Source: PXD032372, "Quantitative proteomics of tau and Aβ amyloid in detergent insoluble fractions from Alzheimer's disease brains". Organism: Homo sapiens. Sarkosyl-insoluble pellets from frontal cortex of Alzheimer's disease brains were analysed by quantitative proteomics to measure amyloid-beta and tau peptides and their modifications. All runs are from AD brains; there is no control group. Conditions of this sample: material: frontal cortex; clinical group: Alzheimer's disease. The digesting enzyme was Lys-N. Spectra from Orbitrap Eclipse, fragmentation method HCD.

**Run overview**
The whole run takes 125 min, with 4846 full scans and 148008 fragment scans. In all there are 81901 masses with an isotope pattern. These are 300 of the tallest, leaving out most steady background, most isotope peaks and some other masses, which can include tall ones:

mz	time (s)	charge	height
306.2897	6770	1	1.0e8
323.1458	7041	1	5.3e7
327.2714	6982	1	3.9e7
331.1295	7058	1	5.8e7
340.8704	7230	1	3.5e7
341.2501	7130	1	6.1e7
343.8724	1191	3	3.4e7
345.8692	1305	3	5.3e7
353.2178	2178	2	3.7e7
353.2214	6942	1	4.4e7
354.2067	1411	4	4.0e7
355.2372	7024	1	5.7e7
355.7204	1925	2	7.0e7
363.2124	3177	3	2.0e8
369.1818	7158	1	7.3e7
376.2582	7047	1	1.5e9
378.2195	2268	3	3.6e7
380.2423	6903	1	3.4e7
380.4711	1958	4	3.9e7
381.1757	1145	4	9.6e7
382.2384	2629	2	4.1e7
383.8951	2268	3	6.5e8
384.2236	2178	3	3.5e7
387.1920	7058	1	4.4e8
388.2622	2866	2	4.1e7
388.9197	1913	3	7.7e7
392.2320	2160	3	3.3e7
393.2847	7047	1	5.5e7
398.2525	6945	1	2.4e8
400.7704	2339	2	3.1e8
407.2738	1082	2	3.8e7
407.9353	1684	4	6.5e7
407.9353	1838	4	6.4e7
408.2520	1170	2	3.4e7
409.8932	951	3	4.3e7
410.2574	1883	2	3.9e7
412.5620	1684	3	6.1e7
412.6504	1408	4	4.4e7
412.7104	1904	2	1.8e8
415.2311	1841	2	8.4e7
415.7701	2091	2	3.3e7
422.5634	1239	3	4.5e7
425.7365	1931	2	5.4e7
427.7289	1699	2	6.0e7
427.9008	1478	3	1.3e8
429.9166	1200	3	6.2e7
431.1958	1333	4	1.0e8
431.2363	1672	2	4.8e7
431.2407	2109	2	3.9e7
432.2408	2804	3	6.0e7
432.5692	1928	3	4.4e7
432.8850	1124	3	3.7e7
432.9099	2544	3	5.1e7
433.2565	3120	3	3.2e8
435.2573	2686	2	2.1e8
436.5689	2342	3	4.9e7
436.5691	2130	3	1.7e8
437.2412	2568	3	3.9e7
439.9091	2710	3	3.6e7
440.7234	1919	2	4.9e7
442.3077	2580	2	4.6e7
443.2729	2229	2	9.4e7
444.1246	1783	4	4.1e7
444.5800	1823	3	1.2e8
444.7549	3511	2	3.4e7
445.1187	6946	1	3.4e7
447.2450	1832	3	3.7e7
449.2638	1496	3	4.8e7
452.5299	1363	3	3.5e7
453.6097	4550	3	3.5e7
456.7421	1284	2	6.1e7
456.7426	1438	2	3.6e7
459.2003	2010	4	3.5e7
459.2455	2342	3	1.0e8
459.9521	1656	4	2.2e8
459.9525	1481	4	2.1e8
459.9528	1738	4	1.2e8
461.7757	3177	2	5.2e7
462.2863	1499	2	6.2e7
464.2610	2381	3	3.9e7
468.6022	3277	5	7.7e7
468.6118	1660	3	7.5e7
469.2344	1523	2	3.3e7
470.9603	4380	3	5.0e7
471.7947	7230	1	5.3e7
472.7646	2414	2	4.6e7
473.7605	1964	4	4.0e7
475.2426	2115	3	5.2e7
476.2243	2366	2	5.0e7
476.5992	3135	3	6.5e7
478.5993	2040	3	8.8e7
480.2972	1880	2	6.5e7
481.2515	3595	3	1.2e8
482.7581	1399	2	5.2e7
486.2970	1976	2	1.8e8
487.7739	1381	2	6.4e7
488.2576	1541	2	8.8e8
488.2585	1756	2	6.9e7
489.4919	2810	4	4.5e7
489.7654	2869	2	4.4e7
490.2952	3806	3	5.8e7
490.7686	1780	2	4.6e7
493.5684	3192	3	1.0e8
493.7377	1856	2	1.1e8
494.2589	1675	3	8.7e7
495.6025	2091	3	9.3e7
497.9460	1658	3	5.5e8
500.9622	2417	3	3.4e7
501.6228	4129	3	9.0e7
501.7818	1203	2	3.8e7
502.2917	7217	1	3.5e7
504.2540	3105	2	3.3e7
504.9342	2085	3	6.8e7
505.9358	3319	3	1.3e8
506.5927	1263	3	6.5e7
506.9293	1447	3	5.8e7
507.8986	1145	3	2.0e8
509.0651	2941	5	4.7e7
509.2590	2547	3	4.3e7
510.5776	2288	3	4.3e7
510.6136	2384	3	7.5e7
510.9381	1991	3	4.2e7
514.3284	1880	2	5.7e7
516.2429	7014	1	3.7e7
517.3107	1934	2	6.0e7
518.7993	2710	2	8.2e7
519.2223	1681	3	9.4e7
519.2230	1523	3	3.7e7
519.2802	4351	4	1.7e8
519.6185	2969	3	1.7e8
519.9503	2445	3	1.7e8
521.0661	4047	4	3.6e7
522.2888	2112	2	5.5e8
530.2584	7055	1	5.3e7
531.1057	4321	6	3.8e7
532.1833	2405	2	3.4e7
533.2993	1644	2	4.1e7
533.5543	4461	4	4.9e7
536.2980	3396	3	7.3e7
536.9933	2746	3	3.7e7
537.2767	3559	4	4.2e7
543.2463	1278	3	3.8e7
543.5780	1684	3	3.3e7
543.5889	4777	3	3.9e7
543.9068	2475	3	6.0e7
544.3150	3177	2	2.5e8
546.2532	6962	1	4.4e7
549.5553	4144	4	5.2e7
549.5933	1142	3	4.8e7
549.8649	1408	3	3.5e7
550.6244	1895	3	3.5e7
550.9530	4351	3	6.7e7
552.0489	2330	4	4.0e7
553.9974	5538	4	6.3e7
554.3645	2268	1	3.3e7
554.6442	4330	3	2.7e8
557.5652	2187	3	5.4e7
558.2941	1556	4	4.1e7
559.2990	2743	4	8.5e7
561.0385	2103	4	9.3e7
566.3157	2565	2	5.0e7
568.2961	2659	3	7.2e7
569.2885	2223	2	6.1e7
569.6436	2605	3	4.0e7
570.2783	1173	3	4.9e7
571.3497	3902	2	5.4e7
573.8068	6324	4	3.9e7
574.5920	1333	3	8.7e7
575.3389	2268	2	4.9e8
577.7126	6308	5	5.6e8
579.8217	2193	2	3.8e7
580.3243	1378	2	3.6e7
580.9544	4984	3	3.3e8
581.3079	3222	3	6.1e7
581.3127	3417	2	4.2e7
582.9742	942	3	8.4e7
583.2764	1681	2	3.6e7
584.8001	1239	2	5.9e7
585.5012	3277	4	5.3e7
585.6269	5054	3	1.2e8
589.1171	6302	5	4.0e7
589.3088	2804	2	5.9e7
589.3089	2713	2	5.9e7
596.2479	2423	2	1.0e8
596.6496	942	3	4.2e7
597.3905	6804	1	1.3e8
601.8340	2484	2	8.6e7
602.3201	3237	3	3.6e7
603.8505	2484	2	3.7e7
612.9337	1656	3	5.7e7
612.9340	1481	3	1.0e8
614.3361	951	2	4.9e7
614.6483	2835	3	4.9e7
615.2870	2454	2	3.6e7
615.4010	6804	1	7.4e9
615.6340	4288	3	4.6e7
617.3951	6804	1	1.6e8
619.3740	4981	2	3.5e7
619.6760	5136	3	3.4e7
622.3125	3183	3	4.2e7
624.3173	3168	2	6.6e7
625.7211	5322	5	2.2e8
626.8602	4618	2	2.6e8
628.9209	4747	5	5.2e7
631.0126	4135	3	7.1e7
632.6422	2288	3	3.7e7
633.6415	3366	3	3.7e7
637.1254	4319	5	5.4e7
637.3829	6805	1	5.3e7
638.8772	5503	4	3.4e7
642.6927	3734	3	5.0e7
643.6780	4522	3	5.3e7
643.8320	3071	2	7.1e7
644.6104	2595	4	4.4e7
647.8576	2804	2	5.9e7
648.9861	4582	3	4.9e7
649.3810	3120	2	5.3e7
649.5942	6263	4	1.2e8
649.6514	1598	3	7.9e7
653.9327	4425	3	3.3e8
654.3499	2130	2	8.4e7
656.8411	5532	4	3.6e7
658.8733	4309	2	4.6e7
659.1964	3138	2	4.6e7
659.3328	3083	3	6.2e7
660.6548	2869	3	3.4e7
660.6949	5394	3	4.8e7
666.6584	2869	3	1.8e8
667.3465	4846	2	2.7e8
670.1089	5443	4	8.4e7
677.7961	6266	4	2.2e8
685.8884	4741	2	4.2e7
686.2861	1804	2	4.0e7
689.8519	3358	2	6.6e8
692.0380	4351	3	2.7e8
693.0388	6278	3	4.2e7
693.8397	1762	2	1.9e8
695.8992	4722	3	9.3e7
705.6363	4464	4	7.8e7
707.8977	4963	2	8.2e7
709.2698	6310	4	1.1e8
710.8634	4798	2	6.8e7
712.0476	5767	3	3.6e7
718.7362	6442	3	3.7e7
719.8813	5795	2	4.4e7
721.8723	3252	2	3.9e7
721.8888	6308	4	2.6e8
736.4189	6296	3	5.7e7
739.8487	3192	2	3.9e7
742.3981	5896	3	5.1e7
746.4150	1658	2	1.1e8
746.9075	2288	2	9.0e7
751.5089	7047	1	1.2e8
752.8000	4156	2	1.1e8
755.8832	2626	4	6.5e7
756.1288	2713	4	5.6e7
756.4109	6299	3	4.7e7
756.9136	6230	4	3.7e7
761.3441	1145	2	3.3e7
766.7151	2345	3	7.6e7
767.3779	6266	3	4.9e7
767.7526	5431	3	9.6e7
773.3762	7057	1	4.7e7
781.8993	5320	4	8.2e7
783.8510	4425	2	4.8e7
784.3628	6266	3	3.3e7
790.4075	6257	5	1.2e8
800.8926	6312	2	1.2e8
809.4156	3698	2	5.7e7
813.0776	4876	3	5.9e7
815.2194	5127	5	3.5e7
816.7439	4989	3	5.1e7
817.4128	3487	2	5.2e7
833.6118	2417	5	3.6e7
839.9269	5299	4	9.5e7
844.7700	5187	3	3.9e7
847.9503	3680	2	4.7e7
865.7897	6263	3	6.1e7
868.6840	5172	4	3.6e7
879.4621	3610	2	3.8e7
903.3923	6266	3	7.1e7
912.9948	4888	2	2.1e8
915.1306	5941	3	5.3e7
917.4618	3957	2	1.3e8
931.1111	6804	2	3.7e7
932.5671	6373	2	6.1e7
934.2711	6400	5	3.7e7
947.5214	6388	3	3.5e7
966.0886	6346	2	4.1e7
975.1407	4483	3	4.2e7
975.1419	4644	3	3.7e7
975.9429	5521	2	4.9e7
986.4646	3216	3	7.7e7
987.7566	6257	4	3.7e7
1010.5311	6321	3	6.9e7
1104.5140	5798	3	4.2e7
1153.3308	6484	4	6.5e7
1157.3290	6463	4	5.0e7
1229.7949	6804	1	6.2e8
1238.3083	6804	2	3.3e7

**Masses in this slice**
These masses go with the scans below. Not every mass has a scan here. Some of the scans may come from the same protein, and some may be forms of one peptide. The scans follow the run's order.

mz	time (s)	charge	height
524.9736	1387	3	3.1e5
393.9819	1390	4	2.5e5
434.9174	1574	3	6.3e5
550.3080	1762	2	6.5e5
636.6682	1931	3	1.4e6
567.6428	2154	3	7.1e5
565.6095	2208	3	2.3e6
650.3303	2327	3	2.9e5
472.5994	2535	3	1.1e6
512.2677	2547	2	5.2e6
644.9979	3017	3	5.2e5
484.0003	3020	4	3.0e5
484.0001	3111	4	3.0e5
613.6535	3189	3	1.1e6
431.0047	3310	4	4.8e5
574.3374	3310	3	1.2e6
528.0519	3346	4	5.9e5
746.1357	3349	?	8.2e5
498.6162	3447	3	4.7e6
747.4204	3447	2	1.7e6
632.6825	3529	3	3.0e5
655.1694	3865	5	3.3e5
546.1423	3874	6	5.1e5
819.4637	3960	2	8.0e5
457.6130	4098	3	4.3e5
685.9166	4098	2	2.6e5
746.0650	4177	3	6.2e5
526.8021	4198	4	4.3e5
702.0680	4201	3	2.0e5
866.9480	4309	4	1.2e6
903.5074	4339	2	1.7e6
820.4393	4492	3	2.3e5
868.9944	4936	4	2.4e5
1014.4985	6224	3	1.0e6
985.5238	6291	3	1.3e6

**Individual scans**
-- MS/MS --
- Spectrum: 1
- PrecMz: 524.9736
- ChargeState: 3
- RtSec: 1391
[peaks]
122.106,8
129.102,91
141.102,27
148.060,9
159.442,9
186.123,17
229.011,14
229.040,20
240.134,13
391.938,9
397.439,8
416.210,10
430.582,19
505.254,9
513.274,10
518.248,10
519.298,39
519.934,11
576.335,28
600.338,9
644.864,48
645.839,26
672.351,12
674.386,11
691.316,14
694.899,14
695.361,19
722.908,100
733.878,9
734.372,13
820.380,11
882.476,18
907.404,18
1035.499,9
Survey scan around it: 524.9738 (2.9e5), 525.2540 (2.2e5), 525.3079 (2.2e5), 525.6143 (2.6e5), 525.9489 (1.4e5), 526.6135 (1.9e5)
Top hit: KGVHLRPVNQTARP (90%)
From: Shootin-1 (SHTN1, A0MZ66)
Explained peaks:
- 882.48: y8
- 576.34: y10^2+
- 644.86: y11^2+
- 722.91: y13^2+
- 186.12: b2
- 519.30: parent-17^3+

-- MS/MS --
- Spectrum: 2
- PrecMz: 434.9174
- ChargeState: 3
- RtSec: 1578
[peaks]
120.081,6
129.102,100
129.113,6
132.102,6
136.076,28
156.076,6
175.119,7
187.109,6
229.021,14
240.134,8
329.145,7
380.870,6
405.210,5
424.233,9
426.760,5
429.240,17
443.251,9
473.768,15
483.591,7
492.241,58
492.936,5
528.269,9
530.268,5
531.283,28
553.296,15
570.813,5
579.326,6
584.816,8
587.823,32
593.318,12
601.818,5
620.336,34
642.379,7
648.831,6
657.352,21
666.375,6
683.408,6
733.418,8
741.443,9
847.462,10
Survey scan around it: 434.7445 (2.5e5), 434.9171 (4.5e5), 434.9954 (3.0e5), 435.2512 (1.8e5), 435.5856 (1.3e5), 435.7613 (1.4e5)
Top hit: KLDVNIKSTER (99%)
From: Synaptosomal-associated protein 29 (SNAP29, O95721)
Explained peaks:
- 175.12: y1
- 405.21: y3
- 492.24: y4
- 620.34: y5
- 733.42: y6
- 847.46: y7
- 424.23: y7^2+
- 473.77: y8^2+
- 531.28: y9^2+
- 587.82: y10^2+
- 683.41: b6
- 553.30: b5-17
- 666.38: b6-17
- 429.24: parent-17^3+
- 329.15: DVN internal
- 129.11: imm. R

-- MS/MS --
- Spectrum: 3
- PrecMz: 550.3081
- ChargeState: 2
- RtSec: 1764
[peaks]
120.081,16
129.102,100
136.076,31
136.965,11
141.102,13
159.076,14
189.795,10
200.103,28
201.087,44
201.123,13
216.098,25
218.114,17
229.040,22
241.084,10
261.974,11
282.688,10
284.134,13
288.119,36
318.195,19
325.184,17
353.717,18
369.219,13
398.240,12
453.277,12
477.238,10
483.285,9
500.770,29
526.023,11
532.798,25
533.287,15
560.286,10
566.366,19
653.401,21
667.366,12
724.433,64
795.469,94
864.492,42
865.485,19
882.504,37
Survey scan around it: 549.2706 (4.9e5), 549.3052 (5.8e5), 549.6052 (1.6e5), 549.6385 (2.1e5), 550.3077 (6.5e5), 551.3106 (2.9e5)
Top hit: KPVQISAASQA (99%)
From: Microtubule-associated protein 6 (MAP6, Q96JE9)
Explained peaks:
- 218.11: y2
- 453.28: b4
- 566.37: b5
- 653.40: b6
- 724.43: b7
- 795.47: b8
- 398.24: b8^2+
- 882.50: b9
- 200.10: y2-18
- 201.09: y2-17
- 288.12: y3-17
- 318.20: b6-18^2+
- 353.72: b7-18^2+
- 864.49: b9-18
- 865.49: b9-17
- 159.08: SA internal
- 201.12: IS internal
- 216.10: SQ internal

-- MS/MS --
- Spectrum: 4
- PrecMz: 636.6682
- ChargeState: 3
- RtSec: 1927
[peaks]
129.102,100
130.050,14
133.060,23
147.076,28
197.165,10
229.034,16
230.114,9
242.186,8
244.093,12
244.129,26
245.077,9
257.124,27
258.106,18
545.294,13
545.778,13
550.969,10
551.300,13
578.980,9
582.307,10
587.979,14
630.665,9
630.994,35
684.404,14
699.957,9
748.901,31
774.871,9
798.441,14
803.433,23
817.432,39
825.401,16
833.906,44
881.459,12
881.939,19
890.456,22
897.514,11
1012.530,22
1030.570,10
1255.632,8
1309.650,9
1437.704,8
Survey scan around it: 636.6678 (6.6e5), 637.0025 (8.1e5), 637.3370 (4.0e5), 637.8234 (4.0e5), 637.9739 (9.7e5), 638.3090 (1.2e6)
Top hit: KLTQQLEEERIQHQQ (99%)
From: Shootin-1 (SHTN1, A0MZ66)
Explained peaks:
- 147.08: y1
- 1309.65: y10
- 1437.70: y11
- 833.91: y13^2+
- 890.46: y14^2+
- 242.19: b2
- 748.90: b12^2+
- 817.43: b13^2+
- 881.46: b14^2+
- 130.05: y1-17
- 257.12: y2-18
- 258.11: y2-17
- 774.87: y12-17^2+
- 825.40: y13-17^2+
- 881.94: y14-17^2+
- 630.67: parent-18^3+
- 630.99: parent-17^3+
- 230.11: TQ internal

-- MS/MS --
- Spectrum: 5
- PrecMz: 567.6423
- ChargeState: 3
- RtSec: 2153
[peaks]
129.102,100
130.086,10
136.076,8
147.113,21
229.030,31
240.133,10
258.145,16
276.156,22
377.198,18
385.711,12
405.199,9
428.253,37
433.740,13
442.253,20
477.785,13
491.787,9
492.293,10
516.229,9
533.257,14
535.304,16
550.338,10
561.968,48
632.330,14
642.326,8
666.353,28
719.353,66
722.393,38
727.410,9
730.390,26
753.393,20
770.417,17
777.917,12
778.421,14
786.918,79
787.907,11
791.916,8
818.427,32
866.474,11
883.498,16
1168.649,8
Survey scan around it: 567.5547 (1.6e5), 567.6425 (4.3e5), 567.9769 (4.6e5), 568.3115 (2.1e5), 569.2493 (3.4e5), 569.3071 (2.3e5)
Top hit: KELRDQIVSVQEEK (99%)
From: Shootin-1 (SHTN1, A0MZ66)
Explained peaks:
- 147.11: y1
- 276.16: y2
- 405.20: y3
- 533.26: y4
- 632.33: y5
- 719.35: y6
- 818.43: y7
- 722.39: y12^2+
- 786.92: y13^2+
- 258.15: b2
- 770.42: b6
- 385.71: b6^2+
- 883.50: b7
- 442.25: b7^2+
- 491.79: b8^2+
- 535.30: b9^2+
- 777.92: b13^2+
- 129.10: y1-18
- 130.09: y1-17
- 516.23: y4-17
- 240.13: b2-18
- 753.39: b6-17
- 377.20: b6-17^2+
- 866.47: b7-17
- 433.74: b7-17^2+
- 561.97: parent-17^3+
- 428.25: QIVS internal
- 492.29: b8^2+ isotope
- 778.42: b13^2+ isotope

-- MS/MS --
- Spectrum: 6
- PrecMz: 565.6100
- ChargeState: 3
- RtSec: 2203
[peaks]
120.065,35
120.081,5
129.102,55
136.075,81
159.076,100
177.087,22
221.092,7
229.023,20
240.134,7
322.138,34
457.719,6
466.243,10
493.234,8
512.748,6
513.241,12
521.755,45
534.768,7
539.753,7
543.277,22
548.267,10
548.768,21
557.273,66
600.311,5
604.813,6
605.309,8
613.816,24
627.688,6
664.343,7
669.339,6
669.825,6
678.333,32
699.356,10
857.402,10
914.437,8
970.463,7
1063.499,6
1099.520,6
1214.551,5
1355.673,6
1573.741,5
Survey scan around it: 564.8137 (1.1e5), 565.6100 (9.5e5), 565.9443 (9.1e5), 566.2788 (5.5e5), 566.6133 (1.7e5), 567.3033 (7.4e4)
Top hit: KQGTFHSQQALEYGT (99%)
From: Succinate--CoA ligase [ADP/GDP-forming] subunit alpha, mitochondrial (SUCLG1, P53597)
Explained peaks:
- 120.07: y1
- 177.09: y2
- 699.36: b6
- 914.44: b8
- 521.76: b9^2+
- 557.27: b10^2+
- 613.82: b11^2+
- 1355.67: b12
- 678.33: b12^2+
- 159.08: y2-18
- 322.14: y3-18
- 240.13: b2-17
- 120.08: b2-18^2+
- 512.75: b9-18^2+
- 513.24: b9-17^2+
- 548.27: b10-18^2+
- 604.81: b11-18^2+
- 669.83: b12-17^2+
- 221.09: YG internal
- 136.08: imm. Y
- 605.31: b11-18^2+ isotope

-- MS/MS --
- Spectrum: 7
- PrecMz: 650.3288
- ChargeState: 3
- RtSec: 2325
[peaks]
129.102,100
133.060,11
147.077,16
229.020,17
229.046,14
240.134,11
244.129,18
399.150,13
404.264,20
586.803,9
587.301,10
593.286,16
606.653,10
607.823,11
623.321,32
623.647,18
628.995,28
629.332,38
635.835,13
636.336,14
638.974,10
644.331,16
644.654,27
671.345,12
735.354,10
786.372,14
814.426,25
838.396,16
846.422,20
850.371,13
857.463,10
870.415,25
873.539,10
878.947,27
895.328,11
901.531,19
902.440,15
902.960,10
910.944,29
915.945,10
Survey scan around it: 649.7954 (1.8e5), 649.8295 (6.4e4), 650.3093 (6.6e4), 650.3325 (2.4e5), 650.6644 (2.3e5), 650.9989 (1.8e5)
Top hit: KEETRLATGLDGM[+15.9949]RIEN (90%)
From: Opioid-binding protein/cell adhesion molecule (OPCML, Q14982)
Explained peaks:
- 133.06: y1
- 735.35: y6
- 850.37: y7
- 846.42: y15^2+
- 910.94: y16^2+
- 644.33: b5
- 607.82: b11^2+
- 636.34: b12^2+
- 671.35: y6-64
- 786.37: y7-64
- 814.43: y15-64^2+
- 878.95: y16-64^2+
- 902.44: y16-17^2+
- 240.13: b2-18
- 629.00: parent-64^3+
- 644.65: parent-17^3+
- 629.33: parent-64^3+ isotope

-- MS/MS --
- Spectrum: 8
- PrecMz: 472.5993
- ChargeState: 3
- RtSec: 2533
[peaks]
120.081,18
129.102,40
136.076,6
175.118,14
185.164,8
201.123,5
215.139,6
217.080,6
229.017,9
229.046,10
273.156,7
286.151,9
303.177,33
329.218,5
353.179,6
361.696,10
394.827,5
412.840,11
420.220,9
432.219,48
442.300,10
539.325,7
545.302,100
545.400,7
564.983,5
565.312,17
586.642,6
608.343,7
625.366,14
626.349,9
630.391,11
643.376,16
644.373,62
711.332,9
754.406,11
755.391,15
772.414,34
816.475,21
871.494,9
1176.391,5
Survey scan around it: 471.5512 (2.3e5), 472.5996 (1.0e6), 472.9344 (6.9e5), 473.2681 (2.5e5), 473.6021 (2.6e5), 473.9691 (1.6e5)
Top hit: KTVLNSEVLEQR (99%)
From: Shootin-1 (SHTN1, A0MZ66)
Explained peaks:
- 175.12: y1
- 303.18: y2
- 432.22: y3
- 545.30: y4
- 273.16: y4^2+
- 644.37: y5
- 329.22: b3
- 442.30: b4
- 643.38: b6
- 772.41: b7
- 871.49: b8
- 286.15: y2-17
- 625.37: b6-18
- 626.35: b6-17
- 754.41: b7-18
- 755.39: b7-17
- 201.12: TV internal
- 217.08: SE internal

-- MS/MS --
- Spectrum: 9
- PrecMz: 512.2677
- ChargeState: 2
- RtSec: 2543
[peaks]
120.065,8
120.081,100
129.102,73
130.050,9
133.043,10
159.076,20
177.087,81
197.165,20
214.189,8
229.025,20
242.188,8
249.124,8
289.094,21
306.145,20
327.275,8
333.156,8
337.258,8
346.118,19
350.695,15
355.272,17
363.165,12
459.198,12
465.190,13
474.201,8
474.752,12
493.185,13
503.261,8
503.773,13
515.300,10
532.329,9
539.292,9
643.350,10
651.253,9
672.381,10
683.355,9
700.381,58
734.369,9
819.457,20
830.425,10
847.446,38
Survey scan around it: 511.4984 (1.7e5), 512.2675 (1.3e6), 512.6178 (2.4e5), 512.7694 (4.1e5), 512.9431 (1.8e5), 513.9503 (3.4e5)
Top hit: KIIC[+57.0215]QGFTG (99%)
From: Succinate--CoA ligase [ADP/GDP-forming] subunit alpha, mitochondrial (SUCLG1, P53597)
Explained peaks:
- 177.09: y2
- 242.19: b2
- 355.27: b3
- 515.30: b4
- 643.35: b5
- 700.38: b6
- 350.70: b6^2+
- 847.45: b7
- 474.75: b8^2+
- 159.08: y2-18
- 306.15: y3-18
- 363.17: y4-18
- 651.25: y6-18
- 337.26: b3-18
- 683.36: b6-17
- 830.43: b7-17
- 214.19: a2
- 327.28: a3
- 819.46: a7
- 503.26: parent-18^2+
- 249.12: FT internal
- 333.16: QGF internal
- 346.12: C[+57.0215]QG internal
- 493.19: C[+57.0215]QGF internal
- 120.08: imm. F
- 133.04: imm. C(cam)

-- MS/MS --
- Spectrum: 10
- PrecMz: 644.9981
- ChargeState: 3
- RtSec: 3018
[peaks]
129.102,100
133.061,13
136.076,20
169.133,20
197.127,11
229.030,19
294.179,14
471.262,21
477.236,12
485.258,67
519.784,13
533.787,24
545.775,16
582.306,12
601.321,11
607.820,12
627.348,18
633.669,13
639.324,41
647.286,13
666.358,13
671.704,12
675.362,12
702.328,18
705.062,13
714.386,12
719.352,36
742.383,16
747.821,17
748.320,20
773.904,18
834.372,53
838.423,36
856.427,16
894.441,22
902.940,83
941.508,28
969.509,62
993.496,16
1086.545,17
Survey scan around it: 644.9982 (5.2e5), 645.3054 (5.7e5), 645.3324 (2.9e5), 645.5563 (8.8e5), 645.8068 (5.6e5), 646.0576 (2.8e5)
Against scan 7, this peptide measures about 15.99 Da lighter. The peaks in common include that scan's b11^2+ and y1. Moved by the same mass, divided by the ion's charge: scan 7's y6 to 719.35, y7 to 834.37, y15^2+ to 838.42, y16^2+ to 902.94.
Top hit: KEETRLATGLDGMRIEN (90%)
From: Opioid-binding protein/cell adhesion molecule (OPCML, Q14982)
Explained peaks:
- 133.06: y1
- 719.35: y6
- 834.37: y7
- 773.90: y14^2+
- 838.42: y15^2+
- 902.94: y16^2+
- 607.82: b11^2+
- 702.33: y6-17
- 714.39: y13-18^2+
- 894.44: y16-17^2+
- 969.51: b9-17
- 485.26: b9-17^2+
- 639.32: parent-17^3+

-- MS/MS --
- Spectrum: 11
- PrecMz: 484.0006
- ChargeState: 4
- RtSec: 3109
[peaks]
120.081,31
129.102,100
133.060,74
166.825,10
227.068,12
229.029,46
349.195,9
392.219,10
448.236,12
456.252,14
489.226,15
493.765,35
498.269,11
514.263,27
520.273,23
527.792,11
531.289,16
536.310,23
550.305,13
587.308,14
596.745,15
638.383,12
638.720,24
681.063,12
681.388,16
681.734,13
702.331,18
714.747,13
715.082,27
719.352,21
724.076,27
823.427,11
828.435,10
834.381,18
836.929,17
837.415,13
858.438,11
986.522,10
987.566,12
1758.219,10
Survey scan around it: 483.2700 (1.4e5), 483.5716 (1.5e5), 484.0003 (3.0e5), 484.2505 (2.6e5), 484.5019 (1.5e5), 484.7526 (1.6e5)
Same neutral mass as scan 10, at another charge, but 2 min later. Shared peaks include scan 10's y1, y6 and y7.
Top hit: KEETRLATGLDGMRIEN (90%)
From: Opioid-binding protein/cell adhesion molecule (OPCML, Q14982)
Explained peaks:
- 133.06: y1
- 531.29: y4
- 719.35: y6
- 834.38: y7
- 986.52: b9
- 493.77: b9^2+
- 550.31: b10^2+
- 520.27: b14^3+
- 514.26: y4-17
- 702.33: y6-17
- 456.25: b8-18^2+

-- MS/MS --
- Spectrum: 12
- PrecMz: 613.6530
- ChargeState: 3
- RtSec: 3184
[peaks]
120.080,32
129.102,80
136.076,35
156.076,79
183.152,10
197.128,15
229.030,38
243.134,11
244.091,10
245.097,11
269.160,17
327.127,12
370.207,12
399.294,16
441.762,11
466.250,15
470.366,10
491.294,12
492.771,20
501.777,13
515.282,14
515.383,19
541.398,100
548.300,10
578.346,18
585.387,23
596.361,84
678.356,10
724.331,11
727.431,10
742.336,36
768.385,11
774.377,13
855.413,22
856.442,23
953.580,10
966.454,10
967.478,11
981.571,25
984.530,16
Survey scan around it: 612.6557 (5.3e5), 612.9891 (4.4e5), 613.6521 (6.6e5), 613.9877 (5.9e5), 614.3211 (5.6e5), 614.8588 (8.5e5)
Top hit: KVKELEEQLENETLH (90%)
From: Shootin-1 (SHTN1, A0MZ66)
Explained peaks:
- 156.08: y1
- 269.16: y2
- 370.21: y3
- 742.34: y6
- 855.41: y7
- 727.43: b6
- 984.53: b8
- 492.77: b8^2+
- 724.33: y6-18
- 966.45: y8-17

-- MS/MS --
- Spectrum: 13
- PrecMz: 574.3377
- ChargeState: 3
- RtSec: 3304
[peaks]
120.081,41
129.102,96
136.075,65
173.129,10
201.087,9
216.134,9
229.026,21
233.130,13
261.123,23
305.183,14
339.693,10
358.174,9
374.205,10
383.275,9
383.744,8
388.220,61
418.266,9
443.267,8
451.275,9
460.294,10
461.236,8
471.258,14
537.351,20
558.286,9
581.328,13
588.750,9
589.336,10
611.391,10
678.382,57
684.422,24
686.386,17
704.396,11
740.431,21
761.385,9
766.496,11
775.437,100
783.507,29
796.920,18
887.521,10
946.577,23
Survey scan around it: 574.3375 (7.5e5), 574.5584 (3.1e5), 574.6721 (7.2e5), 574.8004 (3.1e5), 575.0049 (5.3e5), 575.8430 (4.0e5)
Top hit: KVKITVNYPPYISKA (90%)
From: Opioid-binding protein/cell adhesion molecule (OPCML, Q14982)
Explained peaks:
- 305.18: y3
- 418.27: y4
- 581.33: y5
- 678.38: y6
- 339.69: y6^2+
- 775.44: y7
- 388.22: y7^2+
- 783.51: b7
- 946.58: b8
- 461.24: y8-17^2+
- 383.74: b7-17^2+
- 216.13: SK internal
- 233.13: YP-28 internal
- 261.12: YP internal
- 358.17: YPP internal
- 374.21: PYI internal
- 471.26: PPYI internal
- 589.34: PYISK internal
- 686.39: PPYISK internal
- 136.08: imm. Y

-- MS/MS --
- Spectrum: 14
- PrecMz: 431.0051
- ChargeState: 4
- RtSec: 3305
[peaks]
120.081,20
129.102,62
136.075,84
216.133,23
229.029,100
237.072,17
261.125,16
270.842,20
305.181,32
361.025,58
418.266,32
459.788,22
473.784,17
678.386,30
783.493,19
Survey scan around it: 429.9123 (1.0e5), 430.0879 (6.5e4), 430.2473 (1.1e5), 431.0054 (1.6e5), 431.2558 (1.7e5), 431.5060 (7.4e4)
The same neutral mass as scan 13, in a different charge state and at about the same time. The peaks in common include scan 13's b7, y3, y4 and y6.
Top hit: KVKITVNYPPYISKA (90%)
From: Opioid-binding protein/cell adhesion molecule (OPCML, Q14982)
Explained peaks:
- 305.18: y3
- 418.27: y4
- 678.39: y6
- 783.49: b7
- 473.78: b8^2+
- 136.08: imm. Y

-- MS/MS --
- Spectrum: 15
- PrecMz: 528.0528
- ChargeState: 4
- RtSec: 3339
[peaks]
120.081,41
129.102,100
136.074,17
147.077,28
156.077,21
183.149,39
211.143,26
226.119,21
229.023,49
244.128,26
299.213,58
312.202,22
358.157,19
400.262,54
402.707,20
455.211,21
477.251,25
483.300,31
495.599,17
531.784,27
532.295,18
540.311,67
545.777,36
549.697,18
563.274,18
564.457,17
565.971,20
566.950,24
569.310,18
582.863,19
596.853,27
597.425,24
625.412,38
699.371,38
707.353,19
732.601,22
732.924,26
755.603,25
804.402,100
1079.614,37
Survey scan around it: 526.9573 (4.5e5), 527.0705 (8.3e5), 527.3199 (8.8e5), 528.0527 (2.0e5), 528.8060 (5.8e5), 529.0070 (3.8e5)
Top hit: KRIQVPIEDILPSKEEKS (90%)
From: Isoform 2 of Nuclear receptor coactivator 7 (NCOA7, Q8NI08-2) (or a close relative)
Explained peaks:
- 707.35: y6
- 804.40: y7
- 402.71: y7^2+
- 495.60: y13^3+
- 625.41: b5
- 1079.61: b9
- 540.31: b9^2+
- 596.85: b10^2+
- 358.16: IED internal
- 455.21: PIED internal

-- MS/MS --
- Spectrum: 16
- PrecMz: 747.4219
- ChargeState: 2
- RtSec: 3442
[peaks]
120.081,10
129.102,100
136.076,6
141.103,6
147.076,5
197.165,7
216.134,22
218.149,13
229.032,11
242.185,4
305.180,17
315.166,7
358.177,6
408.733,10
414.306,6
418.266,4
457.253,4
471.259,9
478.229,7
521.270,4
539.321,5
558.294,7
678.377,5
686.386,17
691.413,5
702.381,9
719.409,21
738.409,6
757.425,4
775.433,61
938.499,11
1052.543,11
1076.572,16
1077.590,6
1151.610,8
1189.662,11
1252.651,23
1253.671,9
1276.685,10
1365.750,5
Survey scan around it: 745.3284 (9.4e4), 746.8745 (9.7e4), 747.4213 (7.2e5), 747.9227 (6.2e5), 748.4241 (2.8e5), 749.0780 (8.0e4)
Against scan 13, this peptide measures about 227.16 Da lighter. Recurring here: scan 13's y3, y4, y6 and y7. Moved by the same mass: that scan's b8 to 719.41 (b6 here).
Top hit: KITVNYPPYISKA (99%)
From: Opioid-binding protein/cell adhesion molecule (OPCML, Q14982)
Explained peaks:
- 218.15: y2
- 305.18: y3
- 418.27: y4
- 678.38: y6
- 775.43: y7
- 938.50: y8
- 1052.54: y9
- 1151.61: y10
- 1252.65: y11
- 1365.75: y12
- 242.19: b2
- 719.41: b6
- 408.73: b7^2+
- 457.25: b8^2+
- 1076.57: b9
- 1189.66: b10
- 1276.69: b11
- 757.43: y7-18
- 539.32: b5-17
- 702.38: b6-17
- 691.41: a6
- 738.41: parent-18^2+
- 216.13: SK internal
- 315.17: TVN internal
- 358.18: YPP internal
- 471.26: PPYI internal
- 478.23: TVNY internal
- 558.29: PPYIS internal
- 686.39: PPYISK internal
- 136.08: imm. Y

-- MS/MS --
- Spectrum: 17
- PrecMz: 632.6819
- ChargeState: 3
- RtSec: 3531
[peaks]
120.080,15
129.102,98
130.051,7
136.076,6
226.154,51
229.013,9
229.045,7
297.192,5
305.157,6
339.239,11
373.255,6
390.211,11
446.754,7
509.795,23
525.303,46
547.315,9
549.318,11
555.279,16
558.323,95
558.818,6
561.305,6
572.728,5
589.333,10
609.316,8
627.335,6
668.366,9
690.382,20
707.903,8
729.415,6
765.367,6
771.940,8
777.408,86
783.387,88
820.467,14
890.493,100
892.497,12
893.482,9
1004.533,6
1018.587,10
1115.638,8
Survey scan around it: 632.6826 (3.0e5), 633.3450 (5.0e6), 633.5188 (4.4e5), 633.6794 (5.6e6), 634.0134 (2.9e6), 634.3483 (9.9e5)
Top hit: KGGQTHLGLPVFNTVKEA (60%)
From: Succinate--CoA ligase [ADP/GDP-forming] subunit alpha, mitochondrial (SUCLG1, P53597), if the peptide is right
Explained peaks:
- 547.32: y5
- 1004.53: y9
- 609.32: b6
- 305.16: b6^2+
- 390.21: b8^2+
- 892.50: b9
- 446.75: b9^2+
- 120.08: imm. F

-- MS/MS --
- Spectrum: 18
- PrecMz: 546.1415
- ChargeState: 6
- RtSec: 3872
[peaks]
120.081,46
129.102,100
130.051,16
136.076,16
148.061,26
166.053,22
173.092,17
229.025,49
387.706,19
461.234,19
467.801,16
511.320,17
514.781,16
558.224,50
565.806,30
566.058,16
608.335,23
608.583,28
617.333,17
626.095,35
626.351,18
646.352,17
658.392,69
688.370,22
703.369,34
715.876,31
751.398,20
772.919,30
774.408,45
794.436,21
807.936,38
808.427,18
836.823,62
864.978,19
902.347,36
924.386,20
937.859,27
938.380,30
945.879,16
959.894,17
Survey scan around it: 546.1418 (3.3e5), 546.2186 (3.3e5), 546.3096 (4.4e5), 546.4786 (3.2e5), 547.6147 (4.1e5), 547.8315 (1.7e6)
Top hit: KPVVSFIAGLTAPPGRRMGHAGAIIAGGKGGAKE (60%)
From: Succinate--CoA ligase [ADP/GDP-forming] subunit alpha, mitochondrial (SUCLG1, P53597), if the peptide is right
Explained peaks:
- 148.06: y1
- 461.23: y5
- 646.35: y7
- 703.37: y8
- 774.41: y9
- 387.71: y9^2+
- 511.32: b5
- 658.39: b6
- 937.86: b29^3+
- 130.05: y1-18
- 688.37: y16-18^2+
- 120.08: imm. F

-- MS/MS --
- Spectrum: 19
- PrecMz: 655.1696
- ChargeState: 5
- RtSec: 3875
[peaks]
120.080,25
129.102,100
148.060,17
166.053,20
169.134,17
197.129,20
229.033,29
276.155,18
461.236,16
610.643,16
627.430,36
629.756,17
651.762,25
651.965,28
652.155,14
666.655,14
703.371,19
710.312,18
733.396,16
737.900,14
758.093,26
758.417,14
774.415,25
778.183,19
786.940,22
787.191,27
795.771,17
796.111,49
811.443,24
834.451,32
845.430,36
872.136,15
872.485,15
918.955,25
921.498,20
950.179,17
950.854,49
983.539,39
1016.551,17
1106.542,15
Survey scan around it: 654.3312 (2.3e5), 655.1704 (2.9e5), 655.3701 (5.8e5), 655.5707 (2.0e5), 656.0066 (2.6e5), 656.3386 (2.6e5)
Top hit: KPVVSFIAGLTAPPGRRMGHAGAIIAGGKGGAKE (90%)
From: Succinate--CoA ligase [ADP/GDP-forming] subunit alpha, mitochondrial (SUCLG1, P53597)
Explained peaks:
- 148.06: y1
- 276.16: y2
- 461.24: y5
- 703.37: y8
- 774.42: y9
- 834.45: y27^3+
- 872.14: y28^3+
- 950.18: y30^3+
- 758.09: b23^3+
- 795.77: b24^3+
- 983.54: y11-17
- 651.76: parent-17^5+
- 120.08: imm. F
- 651.97: parent-17^5+ isotope

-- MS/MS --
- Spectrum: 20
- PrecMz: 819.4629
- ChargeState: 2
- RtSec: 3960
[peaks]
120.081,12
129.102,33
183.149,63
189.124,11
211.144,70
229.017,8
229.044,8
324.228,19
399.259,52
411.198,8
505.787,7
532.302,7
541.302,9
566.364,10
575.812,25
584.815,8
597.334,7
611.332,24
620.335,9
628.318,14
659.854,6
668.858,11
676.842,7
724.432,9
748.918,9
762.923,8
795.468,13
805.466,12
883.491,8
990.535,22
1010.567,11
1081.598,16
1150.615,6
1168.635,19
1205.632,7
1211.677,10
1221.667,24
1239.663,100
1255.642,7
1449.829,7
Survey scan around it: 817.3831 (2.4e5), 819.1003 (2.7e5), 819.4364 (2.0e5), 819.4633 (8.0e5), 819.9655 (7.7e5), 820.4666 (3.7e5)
Compared with scan 3, this peptide measures about 538.31 Da heavier. The peaks in common include scan 3's b5, b7 and b8.
Top hit: KPVQISAASQASAPILG (99%)
From: Microtubule-associated protein 6 (MAP6, Q96JE9)
Explained peaks:
- 189.12: y2
- 399.26: y4
- 566.36: b5
- 724.43: b7
- 795.47: b8
- 1010.57: b10
- 505.79: b10^2+
- 1081.60: b11
- 541.30: b11^2+
- 1168.64: b12
- 584.82: b12^2+
- 1239.66: b13
- 620.34: b13^2+
- 668.86: b14^2+
- 1449.83: b15
- 532.30: b11-18^2+
- 1150.62: b12-18
- 575.81: b12-18^2+
- 1221.67: b13-18
- 611.33: b13-18^2+
- 659.85: b14-18^2+
- 1211.68: a13
- 183.15: PI-28 internal
- 211.14: PI internal
- 324.23: PIL internal

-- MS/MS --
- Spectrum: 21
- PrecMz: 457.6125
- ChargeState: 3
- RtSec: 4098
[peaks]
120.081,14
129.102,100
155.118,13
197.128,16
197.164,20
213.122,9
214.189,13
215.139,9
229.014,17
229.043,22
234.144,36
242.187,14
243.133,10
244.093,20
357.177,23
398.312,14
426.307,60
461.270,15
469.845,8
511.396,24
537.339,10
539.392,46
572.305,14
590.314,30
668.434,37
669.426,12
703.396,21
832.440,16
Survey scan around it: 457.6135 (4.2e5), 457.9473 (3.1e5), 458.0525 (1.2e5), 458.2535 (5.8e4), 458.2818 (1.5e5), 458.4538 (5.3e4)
Top hit: KILAIELENLKS (99%)
From: Shootin-1 (SHTN1, A0MZ66)
Explained peaks:
- 234.14: y2
- 461.27: y4
- 590.31: y5
- 703.40: y6
- 832.44: y7
- 242.19: b2
- 426.31: b4
- 539.39: b5
- 668.43: b6
- 572.31: y5-18
- 214.19: a2
- 398.31: a4
- 511.40: a5
- 215.14: IE-28 internal
- 243.13: IE internal
- 244.09: EN internal
- 357.18: LEN internal

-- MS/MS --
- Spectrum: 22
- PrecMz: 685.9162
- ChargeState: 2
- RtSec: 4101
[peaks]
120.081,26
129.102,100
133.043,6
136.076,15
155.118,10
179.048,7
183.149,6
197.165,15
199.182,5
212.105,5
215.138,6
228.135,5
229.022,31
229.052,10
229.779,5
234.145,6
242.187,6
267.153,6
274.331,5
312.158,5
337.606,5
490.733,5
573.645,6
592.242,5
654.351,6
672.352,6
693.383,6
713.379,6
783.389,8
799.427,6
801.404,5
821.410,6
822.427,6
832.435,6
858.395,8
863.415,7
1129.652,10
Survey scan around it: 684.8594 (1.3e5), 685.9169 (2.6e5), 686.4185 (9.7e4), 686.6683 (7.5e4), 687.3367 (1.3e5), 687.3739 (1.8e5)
Same neutral mass as scan 21, in a different charge state and at about the same time. The peaks in common include that scan's b2, y2 and y7.
Top hit: KILAIELENLKS (90%)
From: Shootin-1 (SHTN1, A0MZ66)
Explained peaks:
- 234.15: y2
- 832.44: y7
- 1129.65: y10
- 242.19: b2

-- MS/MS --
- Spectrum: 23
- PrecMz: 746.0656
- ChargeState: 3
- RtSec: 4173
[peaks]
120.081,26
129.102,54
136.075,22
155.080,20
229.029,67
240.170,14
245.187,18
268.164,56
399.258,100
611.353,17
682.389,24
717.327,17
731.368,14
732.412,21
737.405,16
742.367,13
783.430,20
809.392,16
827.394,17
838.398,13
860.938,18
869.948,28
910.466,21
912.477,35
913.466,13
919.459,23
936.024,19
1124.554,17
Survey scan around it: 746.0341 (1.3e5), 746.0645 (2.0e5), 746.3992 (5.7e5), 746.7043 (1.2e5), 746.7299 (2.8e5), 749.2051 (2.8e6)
Top hit: KTQGPVATEPDKDQGSVVPGLL (90%)
From: Microtubule-associated protein 6 (MAP6, Q96JE9)
Explained peaks:
- 245.19: y2
- 399.26: y4
- 611.35: b6
- 682.39: b7
- 783.43: b8
- 912.48: b9
- 1124.55: b11
- 869.95: b17^2+
- 919.46: b18^2+
- 860.94: b17-18^2+
- 910.47: b18-18^2+
- 155.08: GP internal
- 268.16: PVA internal

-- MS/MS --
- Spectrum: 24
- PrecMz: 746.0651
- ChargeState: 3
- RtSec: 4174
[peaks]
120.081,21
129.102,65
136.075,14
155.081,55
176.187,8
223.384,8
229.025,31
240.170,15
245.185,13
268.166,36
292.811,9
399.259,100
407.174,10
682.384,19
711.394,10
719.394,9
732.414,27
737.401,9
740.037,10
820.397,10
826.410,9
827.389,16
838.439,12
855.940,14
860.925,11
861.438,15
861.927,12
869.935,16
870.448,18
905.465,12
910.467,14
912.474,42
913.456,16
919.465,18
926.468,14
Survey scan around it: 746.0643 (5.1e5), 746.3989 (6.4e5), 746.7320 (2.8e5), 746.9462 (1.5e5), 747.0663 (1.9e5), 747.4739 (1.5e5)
Same precursor as scan 23 and at about the same time. The peaks in common include scan 23's b7, b9, b17^2+, b18^2+, y2 and y4.
Top hit: KTQGPVATEPDKDQGSVVPGLL (90%)
From: Microtubule-associated protein 6 (MAP6, Q96JE9)
Explained peaks:
- 245.19: y2
- 399.26: y4
- 682.38: b7
- 912.47: b9
- 820.40: b16^2+
- 869.94: b17^2+
- 919.47: b18^2+
- 860.93: b17-18^2+
- 910.47: b18-18^2+
- 268.17: PVA internal

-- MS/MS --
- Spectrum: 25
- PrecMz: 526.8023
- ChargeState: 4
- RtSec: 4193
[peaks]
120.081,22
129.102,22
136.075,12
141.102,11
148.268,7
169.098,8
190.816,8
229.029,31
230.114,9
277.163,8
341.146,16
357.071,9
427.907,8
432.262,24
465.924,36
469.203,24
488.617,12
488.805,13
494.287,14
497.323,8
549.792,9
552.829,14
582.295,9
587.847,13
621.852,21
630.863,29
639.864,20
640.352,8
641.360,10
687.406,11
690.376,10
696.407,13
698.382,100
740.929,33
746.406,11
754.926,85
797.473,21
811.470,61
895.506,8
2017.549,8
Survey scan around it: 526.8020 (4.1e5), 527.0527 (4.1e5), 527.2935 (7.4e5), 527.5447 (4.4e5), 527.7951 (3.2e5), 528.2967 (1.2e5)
Top hit: KRQSHLLLQSSIPDQQLL (90%)
From: Shootin-1 (SHTN1, A0MZ66)
Explained peaks:
- 432.26: b7^2+
- 488.81: b8^2+
- 552.83: b9^2+
- 639.86: b11^2+
- 696.41: b12^2+
- 630.86: b11-18^2+
- 687.41: b12-18^2+

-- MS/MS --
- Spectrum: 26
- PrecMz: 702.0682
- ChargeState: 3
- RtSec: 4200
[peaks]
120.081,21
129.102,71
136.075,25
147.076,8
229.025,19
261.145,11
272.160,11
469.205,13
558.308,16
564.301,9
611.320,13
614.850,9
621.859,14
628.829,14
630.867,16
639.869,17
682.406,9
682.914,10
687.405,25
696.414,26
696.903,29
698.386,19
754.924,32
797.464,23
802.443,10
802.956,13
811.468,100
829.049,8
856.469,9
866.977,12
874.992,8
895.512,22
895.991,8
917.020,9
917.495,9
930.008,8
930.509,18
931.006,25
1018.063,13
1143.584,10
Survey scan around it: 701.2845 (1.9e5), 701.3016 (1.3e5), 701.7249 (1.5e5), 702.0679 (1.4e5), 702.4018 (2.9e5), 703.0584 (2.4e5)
Top hit: KRQSHLLLQSSIPDQQLL (90%)
From: Shootin-1 (SHTN1, A0MZ66)
Explained peaks:
- 802.96: y14^2+
- 639.87: b11^2+
- 696.41: b12^2+
- 802.44: b14^2+
- 930.51: b16^2+
- 630.87: b11-18^2+
- 687.41: b12-18^2+
- 931.01: b16^2+ isotope

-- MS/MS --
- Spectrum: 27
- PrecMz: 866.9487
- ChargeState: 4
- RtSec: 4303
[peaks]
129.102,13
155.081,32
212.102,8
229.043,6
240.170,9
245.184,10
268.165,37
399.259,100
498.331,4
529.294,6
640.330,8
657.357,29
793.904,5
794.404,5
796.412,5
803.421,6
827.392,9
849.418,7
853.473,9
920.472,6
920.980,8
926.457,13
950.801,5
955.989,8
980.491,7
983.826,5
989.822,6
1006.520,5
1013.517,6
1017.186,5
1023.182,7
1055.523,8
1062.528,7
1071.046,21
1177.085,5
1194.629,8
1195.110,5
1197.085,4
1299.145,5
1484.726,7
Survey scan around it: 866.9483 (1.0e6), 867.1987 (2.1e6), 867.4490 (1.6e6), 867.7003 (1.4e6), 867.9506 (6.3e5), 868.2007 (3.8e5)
Top hit: KESLAQPVSDSSKTQGPVATEPDKDQGSVVPGLL (90%)
From: Microtubule-associated protein 6 (MAP6, Q96JE9)
Explained peaks:
- 245.18: y2
- 399.26: y4
- 498.33: y5
- 529.29: b5
- 657.36: b6
- 853.47: b8
- 1055.52: b10
- 793.90: b15^2+
- 920.47: b18^2+
- 955.99: b19^2+
- 1006.52: b20^2+
- 1071.05: b21^2+
- 1177.09: b23^2+
- 989.82: b29^3+
- 640.33: b6-17
- 1062.53: b21-17^2+
- 155.08: GP internal
- 268.17: PVA internal
- 794.40: b15^2+ isotope
- 920.98: b18^2+ isotope

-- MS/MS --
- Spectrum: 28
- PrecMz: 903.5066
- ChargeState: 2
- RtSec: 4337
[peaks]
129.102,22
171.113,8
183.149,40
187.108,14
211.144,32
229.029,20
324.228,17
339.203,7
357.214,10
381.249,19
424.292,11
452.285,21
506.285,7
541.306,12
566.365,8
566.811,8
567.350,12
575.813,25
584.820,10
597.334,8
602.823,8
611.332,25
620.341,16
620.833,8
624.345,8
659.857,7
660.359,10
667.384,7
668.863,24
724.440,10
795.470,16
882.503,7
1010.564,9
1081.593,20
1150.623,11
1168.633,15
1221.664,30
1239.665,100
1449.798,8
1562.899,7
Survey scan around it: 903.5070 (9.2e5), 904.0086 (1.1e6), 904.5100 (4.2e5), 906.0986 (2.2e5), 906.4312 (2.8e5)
Compared with scan 20, the neutral mass is about 168.09 Da heavier. Shared peaks include that scan's b11, b11^2+, b12, b12^2+, b13, b13^2+, b14^2+ and b15. Shifted by that mass: scan 20's y2 to 357.21 (y4 here), y4 to 567.35 (y6 here).
Top hit: KPVQISAASQASAPILGAP (99%)
From: Microtubule-associated protein 6 (MAP6, Q96JE9)
Explained peaks:
- 187.11: y2
- 357.21: y4
- 567.35: y6
- 566.37: b5
- 724.44: b7
- 795.47: b8
- 882.50: b9
- 1010.56: b10
- 1081.59: b11
- 541.31: b11^2+
- 1168.63: b12
- 584.82: b12^2+
- 1239.67: b13
- 620.34: b13^2+
- 668.86: b14^2+
- 1449.80: b15
- 1562.90: b16
- 339.20: y4-18
- 1150.62: b12-18
- 575.81: b12-18^2+
- 1221.66: b13-18
- 611.33: b13-18^2+
- 659.86: b14-18^2+
- 660.36: b14-17^2+
- 171.11: LG internal
- 183.15: PI-28 internal
- 211.14: PI internal
- 324.23: PIL internal
- 381.25: PILG internal
- 452.29: PILGA internal

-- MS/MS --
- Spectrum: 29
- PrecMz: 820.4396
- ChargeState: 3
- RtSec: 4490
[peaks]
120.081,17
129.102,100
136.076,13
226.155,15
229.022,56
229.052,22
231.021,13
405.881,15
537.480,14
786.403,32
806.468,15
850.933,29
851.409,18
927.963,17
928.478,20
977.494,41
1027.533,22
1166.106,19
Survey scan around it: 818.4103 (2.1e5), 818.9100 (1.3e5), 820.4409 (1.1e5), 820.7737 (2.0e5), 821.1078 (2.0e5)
Top hit: KPIERVLSSTSEEDEPGVVKFL (90%)
From: Isoform 2 of Nuclear receptor coactivator 7 (NCOA7, Q8NI08-2) (or a close relative)
Explained peaks:
- 1166.11: y21^2+
- 226.16: b2
- 786.40: b14^2+
- 850.93: b15^2+
- 927.96: b17^2+
- 977.49: b18^2+
- 120.08: imm. F

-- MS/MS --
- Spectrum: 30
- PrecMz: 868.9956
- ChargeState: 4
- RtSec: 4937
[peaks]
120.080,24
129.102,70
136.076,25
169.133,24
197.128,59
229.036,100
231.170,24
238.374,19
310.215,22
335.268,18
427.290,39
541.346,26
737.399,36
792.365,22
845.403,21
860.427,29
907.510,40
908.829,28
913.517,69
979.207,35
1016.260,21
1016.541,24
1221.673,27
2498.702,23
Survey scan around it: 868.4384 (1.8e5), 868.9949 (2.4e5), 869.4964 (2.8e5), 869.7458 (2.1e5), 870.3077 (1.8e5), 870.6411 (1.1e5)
Top hit: KVHDSAVVAPVKNQGPVVPESVKNQDPILPVLV (60%)
From: Microtubule-associated protein 6 (MAP6, Q96JE9), if the peptide is right
Explained peaks:
- 231.17: y2
- 427.29: y4
- 737.40: b7
- 913.52: b18^2+
- 310.22: LPV internal

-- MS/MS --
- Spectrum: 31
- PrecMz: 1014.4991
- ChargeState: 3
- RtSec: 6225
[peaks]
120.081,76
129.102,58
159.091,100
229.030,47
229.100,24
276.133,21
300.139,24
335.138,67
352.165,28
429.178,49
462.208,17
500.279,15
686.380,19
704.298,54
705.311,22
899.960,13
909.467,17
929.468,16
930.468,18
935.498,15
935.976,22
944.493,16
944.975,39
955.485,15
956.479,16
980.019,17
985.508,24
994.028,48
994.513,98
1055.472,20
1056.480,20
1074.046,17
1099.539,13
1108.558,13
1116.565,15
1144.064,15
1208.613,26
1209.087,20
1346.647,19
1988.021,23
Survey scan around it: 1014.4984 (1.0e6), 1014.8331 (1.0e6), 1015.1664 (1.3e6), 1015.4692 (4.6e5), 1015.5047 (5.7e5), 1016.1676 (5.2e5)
Top hit: KNTGVSVGQKGILSC[+57.0215]EASAVPMAEFQWF (60%)
From: Opioid-binding protein/cell adhesion molecule (OPCML, Q14982), if the peptide is right
Explained peaks:
- 352.17: y2
- 1055.47: y8
- 500.28: b5
- 686.38: b7
- 944.49: b19^2+
- 994.03: b20^2+
- 899.96: b18-18^2+
- 935.98: b19-17^2+
- 985.51: b20-17^2+
- 1099.54: b22-17^2+
- 300.14: PMA internal
- 429.18: PMAE internal
- 120.08: imm. F
- 159.09: imm. W
- 1056.48: y8 isotope

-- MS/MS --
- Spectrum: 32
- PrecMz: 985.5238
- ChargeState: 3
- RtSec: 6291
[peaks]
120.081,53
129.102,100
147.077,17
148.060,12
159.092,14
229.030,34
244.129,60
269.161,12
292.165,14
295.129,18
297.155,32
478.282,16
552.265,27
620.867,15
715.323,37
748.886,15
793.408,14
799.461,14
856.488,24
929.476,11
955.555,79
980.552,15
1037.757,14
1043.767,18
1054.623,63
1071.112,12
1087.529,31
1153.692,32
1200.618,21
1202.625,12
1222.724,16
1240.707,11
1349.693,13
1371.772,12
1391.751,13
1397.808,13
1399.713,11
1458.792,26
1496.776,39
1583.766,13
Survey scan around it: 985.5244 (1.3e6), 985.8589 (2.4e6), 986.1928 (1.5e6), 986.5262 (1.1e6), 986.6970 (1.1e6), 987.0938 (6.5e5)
Top hit: KISALQSAGVVVSMSPAQLGTTIYKEFE (99%)
From: Succinate--CoA ligase [ADP/GDP-forming] subunit alpha, mitochondrial (SUCLG1, P53597)
Explained peaks:
- 148.06: y1
- 295.13: y2
- 552.27: y4
- 715.32: y5
- 929.48: y7
- 1087.53: y9
- 1200.62: y10
- 1399.71: y12
- 1496.78: y13
- 748.89: y13^2+
- 1583.77: y14
- 799.46: b8
- 856.49: b9
- 955.56: b10
- 478.28: b10^2+
- 1054.62: b11
- 1153.69: b12
- 1240.71: b13
- 620.87: b13^2+
- 1371.77: b14
- 1458.79: b15
- 1222.72: b13-18
- 292.17: YK internal
- 297.16: PAQ internal
- 120.08: imm. F

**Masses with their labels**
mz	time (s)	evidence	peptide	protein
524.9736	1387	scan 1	KGVHLRPVNQTARP	SHTN1
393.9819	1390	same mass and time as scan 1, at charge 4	KGVHLRPVNQTARP	SHTN1
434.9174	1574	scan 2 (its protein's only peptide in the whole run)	KLDVNIKSTER	SNAP29 (rests on one peptide)
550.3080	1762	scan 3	KPVQISAASQA	MAP6
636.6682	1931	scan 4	KLTQQLEEERIQHQQ	SHTN1
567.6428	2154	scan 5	KELRDQIVSVQEEK	SHTN1
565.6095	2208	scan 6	KQGTFHSQQALEYGT	SUCLG1
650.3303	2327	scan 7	KEETRLATGLDGM[+15.9949]RIEN	OPCML
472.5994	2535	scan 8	KTVLNSEVLEQR	SHTN1
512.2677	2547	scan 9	KIIC[+57.0215]QGFTG	SUCLG1
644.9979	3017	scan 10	KEETRLATGLDGMRIEN	OPCML
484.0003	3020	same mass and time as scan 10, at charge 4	KEETRLATGLDGMRIEN	OPCML
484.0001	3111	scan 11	KEETRLATGLDGMRIEN	OPCML
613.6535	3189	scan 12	KVKELEEQLENETLH	SHTN1
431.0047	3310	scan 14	KVKITVNYPPYISKA	OPCML
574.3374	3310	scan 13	KVKITVNYPPYISKA	OPCML
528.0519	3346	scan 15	KRIQVPIEDILPSKEEKS	NCOA7 (or a close relative)
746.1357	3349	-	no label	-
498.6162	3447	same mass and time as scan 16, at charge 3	KITVNYPPYISKA	OPCML
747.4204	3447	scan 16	KITVNYPPYISKA	OPCML
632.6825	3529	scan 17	KGGQTHLGLPVFNTVKEA (uncertain)	SUCLG1, if the peptide is right
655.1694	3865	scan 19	KPVVSFIAGLTAPPGRRMGHAGAIIAGGKGGAKE	SUCLG1
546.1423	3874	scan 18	KPVVSFIAGLTAPPGRRMGHAGAIIAGGKGGAKE (uncertain)	SUCLG1, if the peptide is right
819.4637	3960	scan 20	KPVQISAASQASAPILG	MAP6
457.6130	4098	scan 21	KILAIELENLKS	SHTN1
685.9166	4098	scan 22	KILAIELENLKS	SHTN1
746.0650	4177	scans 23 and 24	KTQGPVATEPDKDQGSVVPGLL	MAP6
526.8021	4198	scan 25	KRQSHLLLQSSIPDQQLL	SHTN1
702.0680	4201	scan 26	KRQSHLLLQSSIPDQQLL	SHTN1
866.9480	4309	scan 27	KESLAQPVSDSSKTQGPVATEPDKDQGSVVPGLL	MAP6
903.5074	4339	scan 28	KPVQISAASQASAPILGAP	MAP6
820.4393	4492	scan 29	KPIERVLSSTSEEDEPGVVKFL	NCOA7 (or a close relative)
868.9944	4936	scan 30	KVHDSAVVAPVKNQGPVVPESVKNQDPILPVLV (uncertain)	MAP6, if the peptide is right
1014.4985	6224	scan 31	KNTGVSVGQKGILSC[+57.0215]EASAVPMAEFQWF (uncertain)	OPCML, if the peptide is right
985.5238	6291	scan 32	KISALQSAGVVVSMSPAQLGTTIYKEFE	SUCLG1

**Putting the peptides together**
- Scans 1, 4, 5, 8, 12, 21, 22, 25 and 26: 7 peptides of Shootin-1 (SHTN1, A0MZ66). These scans cover residues 145-170, 186-197, 246-263, 271-300 and 419-432 of its 631 residues.
- Scans 3, 20, 23, 24, 27 and 28: 5 peptides of Microtubule-associated protein 6 (MAP6, Q96JE9). These scans cover residues 176-194 and 438-471 of its 813 residues. Scan 30 may belong here too.
- Scans 6, 9, 19 and 32: 4 peptides of Succinate--CoA ligase [ADP/GDP-forming] subunit alpha, mitochondrial (SUCLG1, P53597). These scans cover residues 57-80 and 280-341 of its 346 residues. Scans 17 and 18 may belong here too.
- Scans 7, 10, 11, 13, 14 and 16: 3 peptides of Opioid-binding protein/cell adhesion molecule (OPCML, Q14982). These scans cover residues 215-229 and 258-274 of its 345 residues. Scan 31 may belong here too.
- Scans 15 and 29: 2 peptides of Isoform 2 of Nuclear receptor coactivator 7 (NCOA7, Q8NI08-2). These scans cover residues 201-222 and 624-641 of its 931 residues. Each could also come from a close relative.